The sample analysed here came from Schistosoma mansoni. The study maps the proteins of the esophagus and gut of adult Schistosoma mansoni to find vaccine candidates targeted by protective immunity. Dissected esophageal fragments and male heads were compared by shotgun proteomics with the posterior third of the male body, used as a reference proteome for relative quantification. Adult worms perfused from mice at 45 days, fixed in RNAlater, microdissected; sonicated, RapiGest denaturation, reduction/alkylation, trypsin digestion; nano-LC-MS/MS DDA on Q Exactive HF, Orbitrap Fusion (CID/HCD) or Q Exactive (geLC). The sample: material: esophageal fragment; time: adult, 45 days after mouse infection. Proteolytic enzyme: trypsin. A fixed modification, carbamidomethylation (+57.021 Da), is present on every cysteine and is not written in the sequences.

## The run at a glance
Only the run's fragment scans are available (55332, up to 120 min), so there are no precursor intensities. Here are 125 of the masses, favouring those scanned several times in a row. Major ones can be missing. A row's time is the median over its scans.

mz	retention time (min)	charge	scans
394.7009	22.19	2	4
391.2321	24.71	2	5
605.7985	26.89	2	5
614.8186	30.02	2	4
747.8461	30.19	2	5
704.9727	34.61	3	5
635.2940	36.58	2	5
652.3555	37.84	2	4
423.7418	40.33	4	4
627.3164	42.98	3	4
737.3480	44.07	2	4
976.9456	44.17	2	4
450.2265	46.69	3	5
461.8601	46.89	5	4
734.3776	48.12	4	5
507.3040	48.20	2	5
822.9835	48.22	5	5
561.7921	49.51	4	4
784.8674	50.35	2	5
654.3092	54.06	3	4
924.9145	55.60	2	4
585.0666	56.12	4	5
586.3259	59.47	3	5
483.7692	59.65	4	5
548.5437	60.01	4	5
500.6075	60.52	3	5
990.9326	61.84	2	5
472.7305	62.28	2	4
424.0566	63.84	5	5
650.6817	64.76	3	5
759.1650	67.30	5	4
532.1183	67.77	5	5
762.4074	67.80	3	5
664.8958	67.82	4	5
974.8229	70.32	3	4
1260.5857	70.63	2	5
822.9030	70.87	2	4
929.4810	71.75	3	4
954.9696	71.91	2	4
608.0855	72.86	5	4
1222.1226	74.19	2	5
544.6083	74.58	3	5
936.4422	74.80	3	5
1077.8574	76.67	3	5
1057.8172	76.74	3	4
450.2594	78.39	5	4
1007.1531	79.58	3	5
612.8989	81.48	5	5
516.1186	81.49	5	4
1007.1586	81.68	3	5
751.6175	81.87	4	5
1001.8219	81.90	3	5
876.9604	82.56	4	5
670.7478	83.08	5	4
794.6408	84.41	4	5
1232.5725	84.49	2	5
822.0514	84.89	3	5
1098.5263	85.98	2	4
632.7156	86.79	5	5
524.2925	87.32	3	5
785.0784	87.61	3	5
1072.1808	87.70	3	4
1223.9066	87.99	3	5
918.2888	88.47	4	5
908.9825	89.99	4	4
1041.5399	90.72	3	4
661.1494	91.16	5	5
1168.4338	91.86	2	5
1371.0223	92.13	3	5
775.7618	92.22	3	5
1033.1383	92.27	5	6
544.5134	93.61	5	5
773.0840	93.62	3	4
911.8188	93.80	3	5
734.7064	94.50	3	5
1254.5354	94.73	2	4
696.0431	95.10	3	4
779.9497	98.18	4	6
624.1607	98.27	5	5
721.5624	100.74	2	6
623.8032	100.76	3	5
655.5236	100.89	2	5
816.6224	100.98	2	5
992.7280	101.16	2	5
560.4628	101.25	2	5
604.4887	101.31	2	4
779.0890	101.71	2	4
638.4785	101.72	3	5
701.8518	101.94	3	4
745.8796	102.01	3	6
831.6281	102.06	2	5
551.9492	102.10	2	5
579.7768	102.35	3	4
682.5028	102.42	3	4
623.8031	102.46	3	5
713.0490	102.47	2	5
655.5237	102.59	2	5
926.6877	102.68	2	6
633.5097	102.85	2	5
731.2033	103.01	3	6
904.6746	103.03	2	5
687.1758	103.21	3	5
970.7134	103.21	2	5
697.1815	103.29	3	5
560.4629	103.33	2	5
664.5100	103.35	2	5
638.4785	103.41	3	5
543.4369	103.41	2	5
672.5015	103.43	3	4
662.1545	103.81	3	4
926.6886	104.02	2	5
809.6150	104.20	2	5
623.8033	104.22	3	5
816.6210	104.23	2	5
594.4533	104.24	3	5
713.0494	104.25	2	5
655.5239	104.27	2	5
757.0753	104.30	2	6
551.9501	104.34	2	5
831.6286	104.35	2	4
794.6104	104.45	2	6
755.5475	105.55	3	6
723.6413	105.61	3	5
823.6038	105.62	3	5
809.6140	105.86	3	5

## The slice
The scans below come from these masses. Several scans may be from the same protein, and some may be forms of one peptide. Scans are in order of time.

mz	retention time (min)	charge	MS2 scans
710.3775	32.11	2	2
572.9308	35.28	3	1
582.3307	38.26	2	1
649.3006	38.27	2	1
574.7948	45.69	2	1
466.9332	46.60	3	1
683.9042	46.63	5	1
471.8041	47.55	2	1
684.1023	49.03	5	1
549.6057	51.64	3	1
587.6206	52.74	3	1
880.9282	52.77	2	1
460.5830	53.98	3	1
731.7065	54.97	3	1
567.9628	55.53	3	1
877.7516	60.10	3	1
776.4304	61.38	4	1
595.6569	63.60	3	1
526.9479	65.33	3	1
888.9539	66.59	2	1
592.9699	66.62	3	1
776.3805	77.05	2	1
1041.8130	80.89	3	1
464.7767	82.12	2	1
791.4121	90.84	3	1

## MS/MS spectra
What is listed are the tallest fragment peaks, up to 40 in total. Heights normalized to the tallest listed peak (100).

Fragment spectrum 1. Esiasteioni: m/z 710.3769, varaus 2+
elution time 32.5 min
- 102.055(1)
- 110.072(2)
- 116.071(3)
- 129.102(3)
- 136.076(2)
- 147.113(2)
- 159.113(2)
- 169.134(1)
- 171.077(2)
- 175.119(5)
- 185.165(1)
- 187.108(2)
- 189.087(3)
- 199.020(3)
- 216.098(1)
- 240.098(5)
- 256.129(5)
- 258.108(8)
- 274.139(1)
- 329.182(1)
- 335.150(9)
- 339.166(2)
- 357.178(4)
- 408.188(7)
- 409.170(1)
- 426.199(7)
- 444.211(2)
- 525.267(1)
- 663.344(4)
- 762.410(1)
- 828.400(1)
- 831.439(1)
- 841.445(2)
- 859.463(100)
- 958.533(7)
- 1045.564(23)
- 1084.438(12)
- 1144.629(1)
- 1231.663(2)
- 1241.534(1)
Peak annotations: 175.119 -> y1, 663.344 -> y6, 762.410 -> y7, 859.463 -> y8, 958.533 -> y9, 1045.564 -> y10, 1144.629 -> y11, 1231.663 -> y12, 189.087 -> b2, 841.445 -> y8-H2O, 171.077 -> b2-H2O, 258.108 -> b3-H2O, 357.178 -> b4-H2O, 444.211 -> b5-H2O, 159.113 -> internal SV-CO, 187.108 -> internal SV, 216.098 -> internal SQ, 256.129 -> internal SVS-H2O, 274.139 -> internal SVS
Putative peptide: STSVSVPVSQATTR
Confidence in the match: 0.99
Protein: Cytochrome c oxidase assembly protein COX15-like protein (A0A5K4FC44)

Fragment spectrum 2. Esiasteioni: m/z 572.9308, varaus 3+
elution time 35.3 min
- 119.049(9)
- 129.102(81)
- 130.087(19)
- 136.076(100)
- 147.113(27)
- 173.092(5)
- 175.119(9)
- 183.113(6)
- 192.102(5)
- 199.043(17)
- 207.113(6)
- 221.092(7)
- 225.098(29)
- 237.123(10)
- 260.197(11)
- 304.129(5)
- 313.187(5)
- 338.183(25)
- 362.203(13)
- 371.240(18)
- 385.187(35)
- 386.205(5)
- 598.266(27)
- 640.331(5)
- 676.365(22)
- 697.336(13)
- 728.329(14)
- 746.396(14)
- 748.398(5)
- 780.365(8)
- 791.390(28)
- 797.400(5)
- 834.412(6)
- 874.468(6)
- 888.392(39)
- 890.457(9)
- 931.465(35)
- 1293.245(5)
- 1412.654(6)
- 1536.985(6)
Peak annotations: 147.113 -> y1, 237.123 -> y3^2, 888.392 -> y7, 221.092 -> b2, 129.102 -> y1-H2O, 130.087 -> y1-NH3, 304.129 -> b3-H2O, 136.076 -> immonium Y
Putative peptide: GYTAAIDHPSCAYYK
Confidence in the match: 0.90
Protein: Sulfotransfer_1 domain-containing protein (A0A5K4FC95)

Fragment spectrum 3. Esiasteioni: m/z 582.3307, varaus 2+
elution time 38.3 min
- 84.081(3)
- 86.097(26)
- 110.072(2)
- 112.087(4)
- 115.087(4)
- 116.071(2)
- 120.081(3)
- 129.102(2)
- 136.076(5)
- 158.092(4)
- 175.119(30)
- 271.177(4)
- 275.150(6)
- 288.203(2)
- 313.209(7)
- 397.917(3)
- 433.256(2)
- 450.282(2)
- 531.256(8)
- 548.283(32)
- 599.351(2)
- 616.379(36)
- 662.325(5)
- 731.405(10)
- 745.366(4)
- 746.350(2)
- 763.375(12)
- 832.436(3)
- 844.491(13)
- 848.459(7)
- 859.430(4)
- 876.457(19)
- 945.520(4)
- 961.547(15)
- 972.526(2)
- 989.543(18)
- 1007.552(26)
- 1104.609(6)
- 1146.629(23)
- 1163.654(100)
Peak annotations: 175.119 -> y1, 288.203 -> y2, 616.379 -> y5, 731.405 -> y6, 844.491 -> y7, 1007.552 -> y8, 433.256 -> b3, 548.283 -> b4, 662.325 -> b5, 763.375 -> b6, 876.457 -> b7, 989.543 -> b8, 158.092 -> y1-NH3, 271.177 -> y2-NH3, 599.351 -> y5-NH3, 531.256 -> b4-NH3, 745.366 -> b6-H2O, 746.350 -> b6-NH3, 859.430 -> b7-NH3, 848.459 -> a7, 961.547 -> a8, 1163.654 -> precursor, 86.097 -> immonium L/I, 112.087 -> immonium R-NH3, 136.076 -> immonium Y
Putative peptide: RYIDNTLLR
Confidence in the match: 0.99
Protein: Hypotheticial protein (A0A3Q0KSS6)

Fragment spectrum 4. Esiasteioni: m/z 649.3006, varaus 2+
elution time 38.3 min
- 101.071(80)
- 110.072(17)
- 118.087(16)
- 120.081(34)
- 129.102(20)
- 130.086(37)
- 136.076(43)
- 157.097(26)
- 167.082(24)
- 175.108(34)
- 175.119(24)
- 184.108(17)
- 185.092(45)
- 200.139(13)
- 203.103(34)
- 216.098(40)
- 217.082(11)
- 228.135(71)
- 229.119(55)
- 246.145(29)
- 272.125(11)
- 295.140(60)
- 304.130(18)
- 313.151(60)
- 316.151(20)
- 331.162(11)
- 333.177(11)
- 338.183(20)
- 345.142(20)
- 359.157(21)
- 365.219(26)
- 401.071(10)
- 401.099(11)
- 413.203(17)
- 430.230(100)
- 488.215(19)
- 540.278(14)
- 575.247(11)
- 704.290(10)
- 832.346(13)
Peak annotations: 118.087 -> y1, 246.145 -> y2, 333.177 -> y3, 430.230 -> y4, 203.103 -> b2, 228.135 -> y2-H2O, 229.119 -> y2-NH3, 316.151 -> y3-NH3, 413.203 -> y4-NH3, 540.278 -> y5-H2O, 185.092 -> b2-H2O, 272.125 -> b3-H2O, 359.157 -> b4-H2O, 175.108 -> a2, 295.140 -> internal QPS-H2O, 313.151 -> internal QPS, 345.142 -> internal SEQ, 101.071 -> immonium Q, 120.081 -> immonium F
Putative peptide: TTSSFSEQPSQV
Confidence in the match: 0.90
Protein: Dynein light intermediate chain (A0A3Q0KLQ5)

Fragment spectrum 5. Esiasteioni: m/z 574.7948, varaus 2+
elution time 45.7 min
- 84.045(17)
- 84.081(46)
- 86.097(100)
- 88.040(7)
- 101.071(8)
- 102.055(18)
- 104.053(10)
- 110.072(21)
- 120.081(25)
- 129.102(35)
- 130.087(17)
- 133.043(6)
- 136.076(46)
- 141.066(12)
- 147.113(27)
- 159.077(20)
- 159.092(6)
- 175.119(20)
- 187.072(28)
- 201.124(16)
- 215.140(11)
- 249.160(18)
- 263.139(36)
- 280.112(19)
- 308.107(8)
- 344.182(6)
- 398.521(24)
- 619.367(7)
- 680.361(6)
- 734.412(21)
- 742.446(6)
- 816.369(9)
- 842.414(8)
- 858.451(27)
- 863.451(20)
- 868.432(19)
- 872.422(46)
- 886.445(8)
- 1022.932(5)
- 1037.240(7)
Peak annotations: 147.113 -> y1, 734.412 -> y6, 863.451 -> y7, 187.072 -> b2, 129.102 -> y1-H2O, 130.087 -> y1-NH3, 159.077 -> a2, 344.182 -> internal TEL, 84.045 -> immonium E-H2O, 84.081 -> immonium K-NH3, 86.097 -> immonium L/I, 102.055 -> immonium E, 104.053 -> immonium M
Putative peptide: GEVETELMLK
Confidence in the match: 0.65
Protein: Beta-catenin-like protein 1 (A0A3Q0KIX7), if the peptide is right

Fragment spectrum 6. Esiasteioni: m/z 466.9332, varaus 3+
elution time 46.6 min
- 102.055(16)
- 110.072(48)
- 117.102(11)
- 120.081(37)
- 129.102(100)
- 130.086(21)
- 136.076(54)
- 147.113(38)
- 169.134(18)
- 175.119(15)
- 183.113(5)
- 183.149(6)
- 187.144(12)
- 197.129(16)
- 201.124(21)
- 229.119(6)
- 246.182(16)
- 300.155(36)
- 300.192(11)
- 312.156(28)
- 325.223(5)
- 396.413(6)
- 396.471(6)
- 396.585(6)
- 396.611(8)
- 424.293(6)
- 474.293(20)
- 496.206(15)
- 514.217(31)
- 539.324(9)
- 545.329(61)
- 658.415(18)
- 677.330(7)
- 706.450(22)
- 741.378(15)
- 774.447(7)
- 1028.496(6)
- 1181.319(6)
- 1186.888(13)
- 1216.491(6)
Peak annotations: 147.113 -> y1, 246.182 -> y2, 474.293 -> y4, 545.329 -> y5, 658.415 -> y6, 325.223 -> b3, 424.293 -> b4, 539.324 -> b5, 741.378 -> b7, 129.102 -> y1-H2O, 130.086 -> y1-NH3, 300.155 -> internal DLA, 312.156 -> internal PVD, 514.217 -> internal PVDSD
Putative peptide: KVPVDSDLADIVK
Confidence in the match: 0.99
Protein: Serine/threonine-protein kinase cst-1 (A0A5K4FAW4)

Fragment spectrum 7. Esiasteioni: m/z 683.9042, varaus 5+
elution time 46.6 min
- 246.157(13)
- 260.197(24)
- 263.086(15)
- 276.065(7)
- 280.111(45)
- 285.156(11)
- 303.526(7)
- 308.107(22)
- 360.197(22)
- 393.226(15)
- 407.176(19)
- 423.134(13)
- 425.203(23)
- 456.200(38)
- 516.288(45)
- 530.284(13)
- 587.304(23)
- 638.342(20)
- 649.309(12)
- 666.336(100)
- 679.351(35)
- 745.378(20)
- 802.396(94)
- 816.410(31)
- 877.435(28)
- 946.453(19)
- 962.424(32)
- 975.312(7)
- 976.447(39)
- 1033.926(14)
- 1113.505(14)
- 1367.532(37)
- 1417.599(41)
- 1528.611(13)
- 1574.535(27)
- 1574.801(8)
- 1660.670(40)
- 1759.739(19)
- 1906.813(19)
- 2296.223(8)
Peak annotations: 360.197 -> y3, 516.288 -> y5, 679.351 -> y6, 816.410 -> y7, 976.447 -> y8, 1113.505 -> y9, 1417.599 -> y12, 1660.670 -> y14, 1759.739 -> y15, 1906.813 -> y16, 1033.926 -> y17^2, 456.200 -> b4, 666.336 -> b6, 877.435 -> b8, 1528.611 -> y13-H2O, 649.309 -> b6-NH3, 745.378 -> b7-H2O, 946.453 -> b9-H2O, 638.342 -> a6, 280.111 -> internal CF-CO, 285.156 -> internal NAV, 308.107 -> internal CF, 407.176 -> internal VCF
Putative peptide: NGFHPIPNSTNAVCFVNEGSCHCHYGVGQR
Confidence in the match: 0.90
Protein: Uncharacterized protein (A0A5K4FAK2)

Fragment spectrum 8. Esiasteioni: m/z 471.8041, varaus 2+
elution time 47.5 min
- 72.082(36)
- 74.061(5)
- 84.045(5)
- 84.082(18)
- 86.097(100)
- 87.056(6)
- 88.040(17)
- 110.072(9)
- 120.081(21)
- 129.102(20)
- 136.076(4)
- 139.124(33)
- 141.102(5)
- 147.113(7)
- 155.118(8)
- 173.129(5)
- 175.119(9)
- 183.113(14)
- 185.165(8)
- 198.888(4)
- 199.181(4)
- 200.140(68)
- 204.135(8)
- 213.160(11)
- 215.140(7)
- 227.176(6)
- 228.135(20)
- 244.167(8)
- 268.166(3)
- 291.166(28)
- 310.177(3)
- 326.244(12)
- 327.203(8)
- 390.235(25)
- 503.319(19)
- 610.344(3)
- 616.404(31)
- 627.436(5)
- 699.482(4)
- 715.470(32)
Peak annotations: 147.113 -> y1, 204.135 -> y2, 291.166 -> y3, 390.235 -> y4, 503.319 -> y5, 616.404 -> y6, 715.470 -> y7, 228.135 -> b2, 327.203 -> b3, 129.102 -> y1-H2O, 310.177 -> b3-NH3, 87.056 -> a1, 200.140 -> a2, 185.165 -> internal LV-CO, 199.181 -> internal LI-CO, 213.160 -> internal LV, 227.176 -> internal LI, 326.244 -> internal LVL, 72.082 -> immonium V, 84.082 -> immonium K-NH3, 86.097 -> immonium L/I
Putative peptide: NLVLIVSGK
Confidence in the match: 0.99
Protein: FERM domain-containing protein (A0A3Q0KKE6)

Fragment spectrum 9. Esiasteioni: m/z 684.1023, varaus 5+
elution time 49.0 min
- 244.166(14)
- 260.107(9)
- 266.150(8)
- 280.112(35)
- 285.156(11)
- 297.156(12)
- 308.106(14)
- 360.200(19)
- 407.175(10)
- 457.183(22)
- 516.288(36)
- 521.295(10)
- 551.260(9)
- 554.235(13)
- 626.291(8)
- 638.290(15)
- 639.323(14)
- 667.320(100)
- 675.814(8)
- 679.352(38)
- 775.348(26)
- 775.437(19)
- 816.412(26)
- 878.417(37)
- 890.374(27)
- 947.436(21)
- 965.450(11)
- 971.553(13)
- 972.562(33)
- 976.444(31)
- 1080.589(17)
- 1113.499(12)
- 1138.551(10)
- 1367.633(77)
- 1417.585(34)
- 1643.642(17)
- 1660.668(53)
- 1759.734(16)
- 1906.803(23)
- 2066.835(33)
Relative to scan 7, the neutral mass is about 0.99 Da heavier. Recurring here: that scan's y6, y7, y8, y9, y12, y14, y15 and y16. Moved by the same mass: that scan's b4 to 457.183, b6 to 667.320, b8 to 878.417.
Peak annotations: 360.200 -> y3, 516.288 -> y5, 679.352 -> y6, 816.412 -> y7, 976.444 -> y8, 1113.499 -> y9, 1417.585 -> y12, 1660.668 -> y14, 1759.734 -> y15, 1906.803 -> y16, 2066.835 -> y17, 457.183 -> b4, 554.235 -> b5, 667.320 -> b6, 878.417 -> b8, 965.450 -> b9, 626.291 -> b12^2, 1643.642 -> y14-NH3, 947.436 -> b9-H2O, 639.323 -> a6, 260.107 -> internal VC, 280.112 -> internal CF-CO, 285.156 -> internal NAV, 308.106 -> internal CF, 407.175 -> internal VCF
Putative peptide: N[Deamidated]GFHPIPNSTNAVCFVNEGSCHCHYGVGQR
Confidence in the match: 0.90
Protein: Uncharacterized protein (A0A5K4FAK2)

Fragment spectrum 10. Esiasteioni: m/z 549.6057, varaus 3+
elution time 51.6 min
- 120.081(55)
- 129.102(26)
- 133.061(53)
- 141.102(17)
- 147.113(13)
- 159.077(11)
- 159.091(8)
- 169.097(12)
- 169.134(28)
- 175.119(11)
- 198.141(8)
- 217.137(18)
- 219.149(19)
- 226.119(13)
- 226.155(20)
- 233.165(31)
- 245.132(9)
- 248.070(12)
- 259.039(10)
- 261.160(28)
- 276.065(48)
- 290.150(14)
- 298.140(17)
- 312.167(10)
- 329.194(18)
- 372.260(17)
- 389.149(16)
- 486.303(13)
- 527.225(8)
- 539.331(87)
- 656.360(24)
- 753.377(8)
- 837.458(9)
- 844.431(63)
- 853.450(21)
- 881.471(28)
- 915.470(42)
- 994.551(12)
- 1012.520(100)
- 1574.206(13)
Peak annotations: 147.113 -> y1, 372.260 -> y3, 486.303 -> y4, 844.431 -> y7, 915.470 -> y8, 1012.520 -> y9, 276.065 -> b2, 389.149 -> b3, 129.102 -> y1-H2O, 248.070 -> a2, 141.102 -> internal PA-CO, 169.097 -> internal PA, 226.119 -> internal PAG, 233.165 -> internal IF-CO, 261.160 -> internal IF, 527.225 -> internal PAGWD, 120.081 -> immonium F, 159.091 -> immonium W
Putative peptide: DCIFVPAGWDNPKK
Confidence in the match: 0.99
Protein: Dynein light intermediate chain (A0A3Q0KLQ5)
Likely interfering peptide: KPTTIDPQLIPIPGR, charge 3, m/z 549.33; its peaks: 175.119 -> y1, 226.155 -> b2, 329.194 -> y3, 539.331 -> y5, 656.360 -> b6, 881.471 -> b8, 994.551 -> b9

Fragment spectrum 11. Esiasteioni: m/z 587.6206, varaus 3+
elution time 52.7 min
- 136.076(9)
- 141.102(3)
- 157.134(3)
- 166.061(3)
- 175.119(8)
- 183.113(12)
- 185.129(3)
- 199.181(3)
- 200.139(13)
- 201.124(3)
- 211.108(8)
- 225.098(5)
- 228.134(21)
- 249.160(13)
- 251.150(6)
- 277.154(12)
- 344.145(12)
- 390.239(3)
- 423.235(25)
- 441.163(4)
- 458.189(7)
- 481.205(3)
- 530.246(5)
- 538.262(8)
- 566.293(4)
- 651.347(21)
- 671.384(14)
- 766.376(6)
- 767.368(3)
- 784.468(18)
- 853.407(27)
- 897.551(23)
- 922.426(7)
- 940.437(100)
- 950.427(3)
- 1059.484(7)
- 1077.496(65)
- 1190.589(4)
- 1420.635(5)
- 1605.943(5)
Peak annotations: 175.119 -> y1, 423.235 -> y3, 538.262 -> y4, 651.347 -> y5, 766.376 -> y6, 853.407 -> y7, 940.437 -> y8, 1077.496 -> y9, 1190.589 -> y10, 1420.635 -> y12, 767.368 -> y13^2, 228.134 -> b2, 922.426 -> y8-H2O, 1059.484 -> y9-H2O, 530.246 -> y9-H2O^2, 211.108 -> b2-NH3, 200.139 -> a2, 225.098 -> internal HS, 251.150 -> internal IH, 344.145 -> internal LDD, 458.189 -> internal NLDD, 481.205 -> internal DDIH
Putative peptide: INLDDIHSSDIDFTR
Confidence in the match: 0.99
Protein: Uncharacterized protein (A0A5K4FAK2)
Likely interfering peptide: LYLINSPVVR, charge 2, m/z 587.35; its peaks: 277.154 -> b2, 390.239 -> b3, 671.384 -> y6, 784.468 -> y7, 897.551 -> y8

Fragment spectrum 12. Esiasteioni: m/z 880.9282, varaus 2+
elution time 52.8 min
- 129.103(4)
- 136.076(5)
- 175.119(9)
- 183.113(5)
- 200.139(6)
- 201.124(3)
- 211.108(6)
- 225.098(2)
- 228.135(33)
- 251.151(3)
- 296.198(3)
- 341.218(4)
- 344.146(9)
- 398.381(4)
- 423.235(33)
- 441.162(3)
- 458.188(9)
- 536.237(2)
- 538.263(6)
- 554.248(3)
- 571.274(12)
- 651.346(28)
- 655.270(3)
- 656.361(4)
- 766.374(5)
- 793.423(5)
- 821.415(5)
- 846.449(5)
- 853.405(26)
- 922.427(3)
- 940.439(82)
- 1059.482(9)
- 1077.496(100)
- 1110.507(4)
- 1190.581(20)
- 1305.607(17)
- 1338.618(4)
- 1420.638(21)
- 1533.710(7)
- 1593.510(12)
Same neutral mass as scan 11, in a different charge state and at about the same time. Recurring here: scan 11's y4, y5, y6, y7, y8, y9, y10 and y12.
Peak annotations: 175.119 -> y1, 423.235 -> y3, 538.263 -> y4, 651.346 -> y5, 766.374 -> y6, 853.405 -> y7, 940.439 -> y8, 1077.496 -> y9, 1190.581 -> y10, 1305.607 -> y11, 1420.638 -> y12, 1533.710 -> y13, 228.135 -> b2, 341.218 -> b3, 571.274 -> b5, 821.415 -> b7, 1110.507 -> b10, 1338.618 -> b12, 922.427 -> y8-H2O, 1059.482 -> y9-H2O, 211.108 -> b2-NH3, 554.248 -> b5-NH3, 200.139 -> a2, 793.423 -> a7, 225.098 -> internal HS, 251.151 -> internal IH, 344.146 -> internal LDD, 458.188 -> internal NLDD
Putative peptide: INLDDIHSSDIDFTR
Confidence in the match: 0.99
Protein: Uncharacterized protein (A0A5K4FAK2)

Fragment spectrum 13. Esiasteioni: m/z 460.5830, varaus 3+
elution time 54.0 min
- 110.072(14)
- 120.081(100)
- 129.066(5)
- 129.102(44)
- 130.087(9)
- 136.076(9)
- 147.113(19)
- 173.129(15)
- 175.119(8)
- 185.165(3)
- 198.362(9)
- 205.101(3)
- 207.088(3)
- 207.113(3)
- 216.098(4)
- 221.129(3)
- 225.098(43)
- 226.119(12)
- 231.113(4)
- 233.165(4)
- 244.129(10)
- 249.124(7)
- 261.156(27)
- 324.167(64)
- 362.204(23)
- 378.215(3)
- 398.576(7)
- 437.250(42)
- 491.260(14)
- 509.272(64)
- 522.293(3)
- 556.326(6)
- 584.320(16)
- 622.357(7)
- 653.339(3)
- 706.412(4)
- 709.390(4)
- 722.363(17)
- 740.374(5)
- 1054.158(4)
Peak annotations: 147.113 -> y1, 261.156 -> y2, 362.204 -> y3, 509.272 -> y4, 622.357 -> y5, 709.390 -> y6, 225.098 -> b2, 324.167 -> b3, 437.250 -> b4, 584.320 -> b5, 129.102 -> y1-H2O, 130.087 -> y1-NH3, 244.129 -> y2-NH3, 491.260 -> y4-H2O, 207.088 -> b2-H2O, 653.339 -> b6-H2O, 740.374 -> b7-H2O, 556.326 -> a5, 216.098 -> internal TN, 221.129 -> internal FT-CO, 231.113 -> internal FT-H2O, 249.124 -> internal FT, 110.072 -> immonium H, 120.081 -> immonium F
Putative peptide: SHVLFSSIFTNK
Confidence in the match: 0.99
Protein: Uncharacterized protein (A0A5K4FAK2)

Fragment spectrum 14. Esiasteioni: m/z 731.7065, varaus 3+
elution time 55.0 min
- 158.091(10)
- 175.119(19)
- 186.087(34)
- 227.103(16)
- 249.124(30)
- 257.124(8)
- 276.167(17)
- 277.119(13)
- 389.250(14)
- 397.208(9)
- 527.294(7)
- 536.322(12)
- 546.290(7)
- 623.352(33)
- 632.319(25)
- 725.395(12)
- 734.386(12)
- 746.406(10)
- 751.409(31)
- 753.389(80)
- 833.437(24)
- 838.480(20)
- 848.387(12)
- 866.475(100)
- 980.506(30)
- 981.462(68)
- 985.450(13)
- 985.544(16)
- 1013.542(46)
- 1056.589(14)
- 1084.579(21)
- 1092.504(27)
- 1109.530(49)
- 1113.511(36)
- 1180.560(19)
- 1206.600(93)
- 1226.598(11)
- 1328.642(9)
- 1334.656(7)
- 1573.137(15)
Peak annotations: 175.119 -> y1, 276.167 -> y2, 389.250 -> y3, 536.322 -> y4, 623.352 -> y5, 751.409 -> y6, 981.462 -> y8, 1109.530 -> y9, 1180.560 -> y10, 527.294 -> b5, 753.389 -> b7, 866.475 -> b8, 1013.542 -> b9, 1084.579 -> b10, 158.091 -> y1-NH3, 734.386 -> y6-NH3, 1092.504 -> y9-NH3, 725.395 -> a7, 838.480 -> a8, 985.544 -> a9, 1056.589 -> a10, 227.103 -> internal EP
Putative peptide: AAVREPELFAQDDQSFLTR
Confidence in the match: 0.99
Protein: Dynein light intermediate chain (A0A3Q0KLQ5)
Likely interfering peptide: FETGNGFTLLGAHTDSPCLR, charge 3, m/z 731.68; its peaks: 277.119 -> b2, 632.319 -> y5, 985.450 -> y8, 1113.511 -> y10, 1226.598 -> y11

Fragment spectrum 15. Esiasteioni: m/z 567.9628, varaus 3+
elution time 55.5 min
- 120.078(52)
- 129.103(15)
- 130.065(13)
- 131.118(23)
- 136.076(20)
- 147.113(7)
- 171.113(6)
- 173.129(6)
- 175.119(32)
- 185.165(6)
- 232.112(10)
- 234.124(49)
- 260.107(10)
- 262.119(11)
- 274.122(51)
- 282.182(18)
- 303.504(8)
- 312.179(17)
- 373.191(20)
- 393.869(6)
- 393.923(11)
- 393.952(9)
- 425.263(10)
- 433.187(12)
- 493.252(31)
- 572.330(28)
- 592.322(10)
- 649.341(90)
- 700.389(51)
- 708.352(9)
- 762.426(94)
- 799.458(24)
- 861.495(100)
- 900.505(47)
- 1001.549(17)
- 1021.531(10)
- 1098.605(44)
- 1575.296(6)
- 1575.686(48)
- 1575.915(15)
Peak annotations: 175.119 -> y1, 312.179 -> y2, 425.263 -> y3, 572.330 -> y4, 700.389 -> y5, 799.458 -> y6, 900.505 -> y7, 1001.549 -> y8, 1098.605 -> y9, 262.119 -> b2, 234.124 -> a2, 120.078 -> immonium F
Putative peptide: NFLDNPTTVQFIHR
Confidence in the match: 0.99
Protein: Cytochrome c oxidase assembly protein COX15-like protein (A0A5K4FC44)

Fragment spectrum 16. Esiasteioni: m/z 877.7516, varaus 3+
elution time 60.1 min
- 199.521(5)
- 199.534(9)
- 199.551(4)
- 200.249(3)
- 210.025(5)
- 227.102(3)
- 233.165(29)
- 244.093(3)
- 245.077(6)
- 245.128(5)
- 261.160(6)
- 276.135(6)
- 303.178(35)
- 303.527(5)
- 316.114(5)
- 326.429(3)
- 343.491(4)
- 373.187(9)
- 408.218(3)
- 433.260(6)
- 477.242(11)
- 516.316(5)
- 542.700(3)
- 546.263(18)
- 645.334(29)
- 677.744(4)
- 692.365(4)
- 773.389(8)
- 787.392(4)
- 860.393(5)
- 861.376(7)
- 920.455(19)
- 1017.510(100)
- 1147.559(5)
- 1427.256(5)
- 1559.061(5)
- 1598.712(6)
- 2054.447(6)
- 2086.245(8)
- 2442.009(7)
Peak annotations: 303.178 -> y2, 546.263 -> y4, 645.334 -> y5, 773.389 -> y6, 920.455 -> y7, 1017.510 -> y8, 1598.712 -> y13, 261.160 -> b2, 233.165 -> a2, 227.102 -> internal EP, 244.093 -> internal QD, 245.077 -> internal DE, 245.128 -> internal PF, 276.135 -> internal FQ, 316.114 -> internal DEA, 373.187 -> internal PFQ
Putative peptide: FIDEASKIETYGMEPFQVQDQR
Confidence in the match: 0.90
Protein: FERM domain-containing protein (A0A3Q0KKE6)

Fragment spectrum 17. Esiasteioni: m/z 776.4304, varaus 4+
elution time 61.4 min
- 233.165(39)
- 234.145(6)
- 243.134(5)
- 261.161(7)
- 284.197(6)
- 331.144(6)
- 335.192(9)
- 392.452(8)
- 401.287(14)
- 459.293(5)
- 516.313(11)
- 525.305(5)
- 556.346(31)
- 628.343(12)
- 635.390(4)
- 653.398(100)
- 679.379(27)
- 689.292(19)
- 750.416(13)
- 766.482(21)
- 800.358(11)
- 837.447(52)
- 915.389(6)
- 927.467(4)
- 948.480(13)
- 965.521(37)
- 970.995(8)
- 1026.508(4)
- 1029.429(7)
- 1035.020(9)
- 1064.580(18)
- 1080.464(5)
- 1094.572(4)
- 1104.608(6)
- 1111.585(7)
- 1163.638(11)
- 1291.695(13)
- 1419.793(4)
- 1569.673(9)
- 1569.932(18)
Peak annotations: 459.293 -> y4, 556.346 -> y5, 653.398 -> y6, 766.482 -> y7, 284.197 -> b3, 635.390 -> y6-H2O, 1094.572 -> b10-NH3
Putative peptide: IGILEENLTQVQPHSLYSDVVLPPPSKK selected as M+1
Confidence in the match: 0.60
Protein: Dynein light intermediate chain (A0A3Q0KLQ5), if the peptide is right

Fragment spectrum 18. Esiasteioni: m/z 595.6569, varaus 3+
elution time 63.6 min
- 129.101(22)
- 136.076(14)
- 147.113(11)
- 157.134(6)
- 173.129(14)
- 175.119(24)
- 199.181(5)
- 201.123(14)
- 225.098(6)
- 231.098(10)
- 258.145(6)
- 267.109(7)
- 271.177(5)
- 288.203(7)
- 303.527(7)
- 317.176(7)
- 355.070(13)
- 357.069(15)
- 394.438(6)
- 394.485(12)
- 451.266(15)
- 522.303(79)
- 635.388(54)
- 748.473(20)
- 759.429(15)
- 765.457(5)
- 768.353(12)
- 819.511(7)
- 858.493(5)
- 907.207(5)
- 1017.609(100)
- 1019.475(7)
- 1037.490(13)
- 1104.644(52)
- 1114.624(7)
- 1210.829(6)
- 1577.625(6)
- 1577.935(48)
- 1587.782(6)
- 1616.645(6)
Peak annotations: 175.119 -> y1, 288.203 -> y2, 451.266 -> y3, 522.303 -> y4, 635.388 -> y5, 748.473 -> y6, 819.511 -> y7, 1017.609 -> y9, 1104.644 -> y10, 201.123 -> b2, 768.353 -> b7, 1037.490 -> b10, 271.177 -> y2-NH3, 1019.475 -> b10-H2O, 173.129 -> a2, 225.098 -> internal HS, 267.109 -> internal EH, 136.076 -> immonium Y
Putative peptide: LSVDEHSPTALLAYLR
Confidence in the match: 0.99
Protein: Putative leucine-rich repeat-containing protein (G4VF95)

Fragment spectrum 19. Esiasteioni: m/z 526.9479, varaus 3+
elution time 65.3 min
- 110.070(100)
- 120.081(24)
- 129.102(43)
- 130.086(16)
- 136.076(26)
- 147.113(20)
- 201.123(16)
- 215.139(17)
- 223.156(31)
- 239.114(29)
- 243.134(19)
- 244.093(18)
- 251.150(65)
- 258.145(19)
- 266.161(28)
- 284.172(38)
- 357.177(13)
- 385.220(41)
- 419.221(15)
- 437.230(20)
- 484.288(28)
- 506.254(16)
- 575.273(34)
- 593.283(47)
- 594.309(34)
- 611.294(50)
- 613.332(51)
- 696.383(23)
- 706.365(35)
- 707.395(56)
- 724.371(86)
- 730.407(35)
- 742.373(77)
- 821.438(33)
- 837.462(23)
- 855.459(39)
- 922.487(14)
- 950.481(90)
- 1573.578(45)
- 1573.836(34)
Peak annotations: 147.113 -> y1, 284.172 -> y2, 385.220 -> y3, 484.288 -> y4, 613.332 -> y5, 742.373 -> y6, 855.459 -> y7, 251.150 -> b2, 437.230 -> b3, 611.294 -> b5, 724.371 -> b6, 837.462 -> b7, 129.102 -> y1-H2O, 130.086 -> y1-NH3, 266.161 -> y2-H2O, 419.221 -> b3-H2O, 506.254 -> b4-H2O, 593.283 -> b5-H2O, 706.365 -> b6-H2O, 223.156 -> a2, 696.383 -> a6, 201.123 -> internal SL, 215.139 -> internal LE-CO, 239.114 -> internal TH, 243.134 -> internal LE, 110.070 -> immonium H
Putative peptide: HLWSSLLEEVTHK
Confidence in the match: 0.99
Protein: Dynein light intermediate chain (A0A3Q0KLQ5)
Likely interfering peptide: RHQTALNELALEVENLQK, charge 4, m/z 527.29; its peaks: 594.309 -> b5, 707.395 -> b6, 730.407 -> y6, 821.438 -> b7, 950.481 -> b8

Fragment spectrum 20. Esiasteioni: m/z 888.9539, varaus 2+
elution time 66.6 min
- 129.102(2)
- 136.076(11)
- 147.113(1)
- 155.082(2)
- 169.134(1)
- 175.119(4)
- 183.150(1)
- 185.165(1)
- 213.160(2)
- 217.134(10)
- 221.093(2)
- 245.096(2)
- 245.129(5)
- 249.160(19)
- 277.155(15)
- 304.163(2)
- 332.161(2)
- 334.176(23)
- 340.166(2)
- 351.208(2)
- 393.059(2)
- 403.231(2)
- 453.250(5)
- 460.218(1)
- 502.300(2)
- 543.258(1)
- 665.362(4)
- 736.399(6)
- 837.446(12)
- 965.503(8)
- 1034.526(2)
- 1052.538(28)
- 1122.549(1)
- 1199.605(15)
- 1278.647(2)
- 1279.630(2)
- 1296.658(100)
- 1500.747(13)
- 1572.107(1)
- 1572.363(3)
Peak annotations: 175.119 -> y1, 304.163 -> y2, 403.231 -> y3, 502.300 -> y4, 665.362 -> y5, 736.399 -> y6, 837.446 -> y7, 965.503 -> y8, 1052.538 -> y9, 1199.605 -> y10, 1296.658 -> y11, 1500.747 -> y13, 277.155 -> b2, 334.176 -> b3, 1034.526 -> y9-H2O, 1278.647 -> y11-H2O, 1279.630 -> y11-NH3, 249.160 -> a2, 217.134 -> internal FP-CO, 221.093 -> internal YG, 245.129 -> internal FP, 332.161 -> internal PFS, 460.218 -> internal PFSQ, 136.076 -> immonium Y
Putative peptide: IYGFPFSQTAYVVER
Confidence in the match: 0.99
Protein: Dynein light intermediate chain (A0A3Q0KLQ5)

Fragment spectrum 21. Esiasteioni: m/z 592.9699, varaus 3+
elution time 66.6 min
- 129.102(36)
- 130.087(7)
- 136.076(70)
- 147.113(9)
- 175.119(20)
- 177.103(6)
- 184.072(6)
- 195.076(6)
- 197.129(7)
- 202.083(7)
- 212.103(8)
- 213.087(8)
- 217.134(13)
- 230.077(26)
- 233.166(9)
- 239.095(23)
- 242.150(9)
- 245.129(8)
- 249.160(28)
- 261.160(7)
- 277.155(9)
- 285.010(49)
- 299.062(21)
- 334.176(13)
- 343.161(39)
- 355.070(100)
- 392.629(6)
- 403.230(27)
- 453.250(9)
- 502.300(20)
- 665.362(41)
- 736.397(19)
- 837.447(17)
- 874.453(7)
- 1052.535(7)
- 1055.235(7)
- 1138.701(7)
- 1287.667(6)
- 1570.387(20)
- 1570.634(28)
The same neutral mass as scan 20, in a different charge state and at about the same time. Shared peaks include that scan's b3, y1, y3, y4, y5, y6, y7 and y9.
Peak annotations: 175.119 -> y1, 403.230 -> y3, 502.300 -> y4, 665.362 -> y5, 736.397 -> y6, 837.447 -> y7, 1052.535 -> y9, 277.155 -> b2, 334.176 -> b3, 249.160 -> a2, 136.076 -> immonium Y
Putative peptide: IYGFPFSQTAYVVER
Confidence in the match: 0.99
Protein: Dynein light intermediate chain (A0A3Q0KLQ5)

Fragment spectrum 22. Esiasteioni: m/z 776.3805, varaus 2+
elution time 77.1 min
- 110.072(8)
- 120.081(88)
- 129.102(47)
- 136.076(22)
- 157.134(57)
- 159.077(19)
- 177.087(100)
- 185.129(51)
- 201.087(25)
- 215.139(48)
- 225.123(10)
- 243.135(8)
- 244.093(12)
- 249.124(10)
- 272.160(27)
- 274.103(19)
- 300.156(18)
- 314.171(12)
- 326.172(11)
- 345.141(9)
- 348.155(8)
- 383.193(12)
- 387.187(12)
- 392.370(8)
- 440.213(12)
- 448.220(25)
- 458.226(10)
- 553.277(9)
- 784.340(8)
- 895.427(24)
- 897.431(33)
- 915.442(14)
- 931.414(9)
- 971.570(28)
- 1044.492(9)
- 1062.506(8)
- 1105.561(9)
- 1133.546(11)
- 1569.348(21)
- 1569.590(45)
Peak annotations: no ion series assigned
Putative peptide: not identified

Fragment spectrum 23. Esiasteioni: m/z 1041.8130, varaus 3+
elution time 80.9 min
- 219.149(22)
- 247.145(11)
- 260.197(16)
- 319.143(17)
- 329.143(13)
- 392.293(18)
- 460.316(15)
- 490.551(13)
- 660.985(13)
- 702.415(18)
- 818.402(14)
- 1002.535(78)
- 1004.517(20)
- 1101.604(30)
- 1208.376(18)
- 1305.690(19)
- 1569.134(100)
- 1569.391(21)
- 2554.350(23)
Peak annotations: 260.197 -> y2, 460.316 -> y4, 702.415 -> y6, 1002.535 -> y8, 1101.604 -> y9, 1305.690 -> y11, 247.145 -> b2, 219.149 -> a2, 319.143 -> internal NGF
Putative peptide: VFGDNMDFTNDTSM[Oxidation]LNGFVNWNQTVIK
Confidence in the match: 0.50
Other possibilities: VFGDNM[Oxidation]DFTNDTSMLNGFVNWNQTVIK - 0.40
Positional isomers that this scan does not fully resolve.
Protein: Sulfotransfer_1 domain-containing protein (A0A5K4FC95)

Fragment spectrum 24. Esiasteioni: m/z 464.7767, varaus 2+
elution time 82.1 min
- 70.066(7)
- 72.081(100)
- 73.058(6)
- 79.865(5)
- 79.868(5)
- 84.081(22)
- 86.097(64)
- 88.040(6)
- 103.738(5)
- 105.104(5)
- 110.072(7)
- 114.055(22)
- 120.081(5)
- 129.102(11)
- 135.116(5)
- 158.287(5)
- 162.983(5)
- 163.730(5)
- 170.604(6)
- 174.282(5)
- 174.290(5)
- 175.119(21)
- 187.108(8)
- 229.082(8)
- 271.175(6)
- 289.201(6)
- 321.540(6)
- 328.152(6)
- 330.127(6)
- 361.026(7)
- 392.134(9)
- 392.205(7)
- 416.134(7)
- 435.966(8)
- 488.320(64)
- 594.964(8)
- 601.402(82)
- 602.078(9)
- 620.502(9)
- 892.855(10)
Peak annotations: 175.119 -> y1, 488.320 -> y4, 601.402 -> y5, 114.055 -> b1, 229.082 -> b2, 328.152 -> b3, 271.175 -> y2-NH3, 72.081 -> immonium V, 86.097 -> immonium L/I, 88.040 -> immonium D
Putative peptide: [Acetyl]-ADVLSLLR
Confidence in the match: 0.99
Protein: Parafibromin (A0A5K4FBZ1)

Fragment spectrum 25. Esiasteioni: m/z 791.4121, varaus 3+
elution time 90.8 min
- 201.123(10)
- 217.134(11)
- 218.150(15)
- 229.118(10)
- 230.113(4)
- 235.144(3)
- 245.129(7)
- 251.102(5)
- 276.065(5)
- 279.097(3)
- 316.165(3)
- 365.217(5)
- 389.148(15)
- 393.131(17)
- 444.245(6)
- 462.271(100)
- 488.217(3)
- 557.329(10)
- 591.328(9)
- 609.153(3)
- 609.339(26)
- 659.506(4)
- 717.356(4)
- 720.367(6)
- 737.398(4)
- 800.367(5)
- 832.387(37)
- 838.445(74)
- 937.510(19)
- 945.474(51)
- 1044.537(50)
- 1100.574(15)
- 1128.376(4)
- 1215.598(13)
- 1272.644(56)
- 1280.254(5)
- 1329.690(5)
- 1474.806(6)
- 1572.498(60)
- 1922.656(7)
Peak annotations: 218.150 -> y2, 365.217 -> y3, 462.271 -> y4, 609.339 -> y5, 737.398 -> y6, 838.445 -> y7, 937.510 -> y8, 1100.574 -> y9, 1215.598 -> y10, 444.245 -> b4, 557.329 -> b5, 717.356 -> b6, 832.387 -> b7, 945.474 -> b8, 1044.537 -> b9, 1272.644 -> b11, 201.123 -> y2-NH3, 720.367 -> y6-NH3, 217.134 -> internal FP-CO, 229.118 -> internal DI, 230.113 -> internal TQ, 245.129 -> internal FP, 251.102 -> internal DY-CO, 276.065 -> internal CD, 279.097 -> internal DY, 316.165 -> internal PFA, 389.148 -> internal DIC, 488.217 -> internal VDIC
Putative peptide: KTVDICDLVLDYVTQFPFAK
Confidence in the match: 0.99
Protein: Uncharacterized protein (A0A5K4FAK2)

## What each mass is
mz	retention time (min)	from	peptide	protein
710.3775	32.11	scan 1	STSVSVPVSQATTR	Cytochrome c oxidase assembly protein COX15-like protein (A0A5K4FC44)
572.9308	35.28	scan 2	GYTAAIDHPSCAYYK	Sulfotransfer_1 domain-containing protein (A0A5K4FC95)
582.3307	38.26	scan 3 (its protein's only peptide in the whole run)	RYIDNTLLR	Hypotheticial protein (A0A3Q0KSS6) (rests on one peptide)
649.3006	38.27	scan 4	TTSSFSEQPSQV	Dynein light intermediate chain (A0A3Q0KLQ5)
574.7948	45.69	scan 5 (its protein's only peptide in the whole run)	GEVETELMLK (uncertain)	Beta-catenin-like protein 1 (A0A3Q0KIX7), if the peptide is right (rests on one peptide)
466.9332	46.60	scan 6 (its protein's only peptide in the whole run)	KVPVDSDLADIVK	Serine/threonine-protein kinase cst-1 (A0A5K4FAW4) (rests on one peptide)
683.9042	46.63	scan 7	NGFHPIPNSTNAVCFVNEGSCHCHYGVGQR	Uncharacterized protein (A0A5K4FAK2)
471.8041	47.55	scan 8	NLVLIVSGK	FERM domain-containing protein (A0A3Q0KKE6)
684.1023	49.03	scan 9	N[Deamidated]GFHPIPNSTNAVCFVNEGSCHCHYGVGQR	Uncharacterized protein (A0A5K4FAK2)
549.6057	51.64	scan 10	DCIFVPAGWDNPKK	Dynein light intermediate chain (A0A3Q0KLQ5)
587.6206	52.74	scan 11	INLDDIHSSDIDFTR	Uncharacterized protein (A0A5K4FAK2)
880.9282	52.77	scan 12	INLDDIHSSDIDFTR	Uncharacterized protein (A0A5K4FAK2)
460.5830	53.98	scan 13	SHVLFSSIFTNK	Uncharacterized protein (A0A5K4FAK2)
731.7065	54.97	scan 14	AAVREPELFAQDDQSFLTR	Dynein light intermediate chain (A0A3Q0KLQ5)
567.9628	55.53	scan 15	NFLDNPTTVQFIHR	Cytochrome c oxidase assembly protein COX15-like protein (A0A5K4FC44)
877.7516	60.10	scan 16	FIDEASKIETYGMEPFQVQDQR	FERM domain-containing protein (A0A3Q0KKE6)
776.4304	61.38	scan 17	IGILEENLTQVQPHSLYSDVVLPPPSKK selected as M+1 (uncertain)	Dynein light intermediate chain (A0A3Q0KLQ5), if the peptide is right
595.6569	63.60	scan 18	LSVDEHSPTALLAYLR	Putative leucine-rich repeat-containing protein (G4VF95)
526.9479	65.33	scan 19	HLWSSLLEEVTHK	Dynein light intermediate chain (A0A3Q0KLQ5)
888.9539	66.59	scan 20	IYGFPFSQTAYVVER	Dynein light intermediate chain (A0A3Q0KLQ5)
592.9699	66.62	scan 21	IYGFPFSQTAYVVER	Dynein light intermediate chain (A0A3Q0KLQ5)
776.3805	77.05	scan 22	unknown	-
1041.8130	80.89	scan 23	VFGDNMDFTNDTSM[Oxidation]LNGFVNWNQTVIK (site uncertain)	Sulfotransfer_1 domain-containing protein (A0A5K4FC95)
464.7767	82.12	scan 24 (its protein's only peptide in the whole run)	[Acetyl]-ADVLSLLR	Parafibromin (A0A5K4FBZ1) (rests on one peptide)
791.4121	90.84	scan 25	KTVDICDLVLDYVTQFPFAK	Uncharacterized protein (A0A5K4FAK2)

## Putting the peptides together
- Scans 1 and 15: 2 peptides of Cytochrome c oxidase assembly protein COX15-like protein (A0A5K4FC44). These scans cover residues 34-47 and 310-323 of its 409 residues.
- Scans 2 and 23: 2 peptides of Sulfotransfer_1 domain-containing protein (A0A5K4FC95). These scans cover residues 26-40 and 105-131 of its 207 residues.
- Scans 4, 10, 14, 19, 20 and 21: 5 peptides of Dynein light intermediate chain (A0A3Q0KLQ5). These scans cover residues 23-35, 327-355, 384-402 and 581-592 of its 592 residues. Scan 17 may belong here too.
- Scans 7, 9, 11, 12, 13 and 25: 4 peptides of Uncharacterized protein (A0A5K4FAK2). These scans cover residues 39-58, 64-78, 119-130 and 268-297 of its 305 residues.
- Scans 8 and 16: 2 peptides of FERM domain-containing protein (A0A3Q0KKE6). These scans cover residues 228-249 and 288-296 of its 511 residues.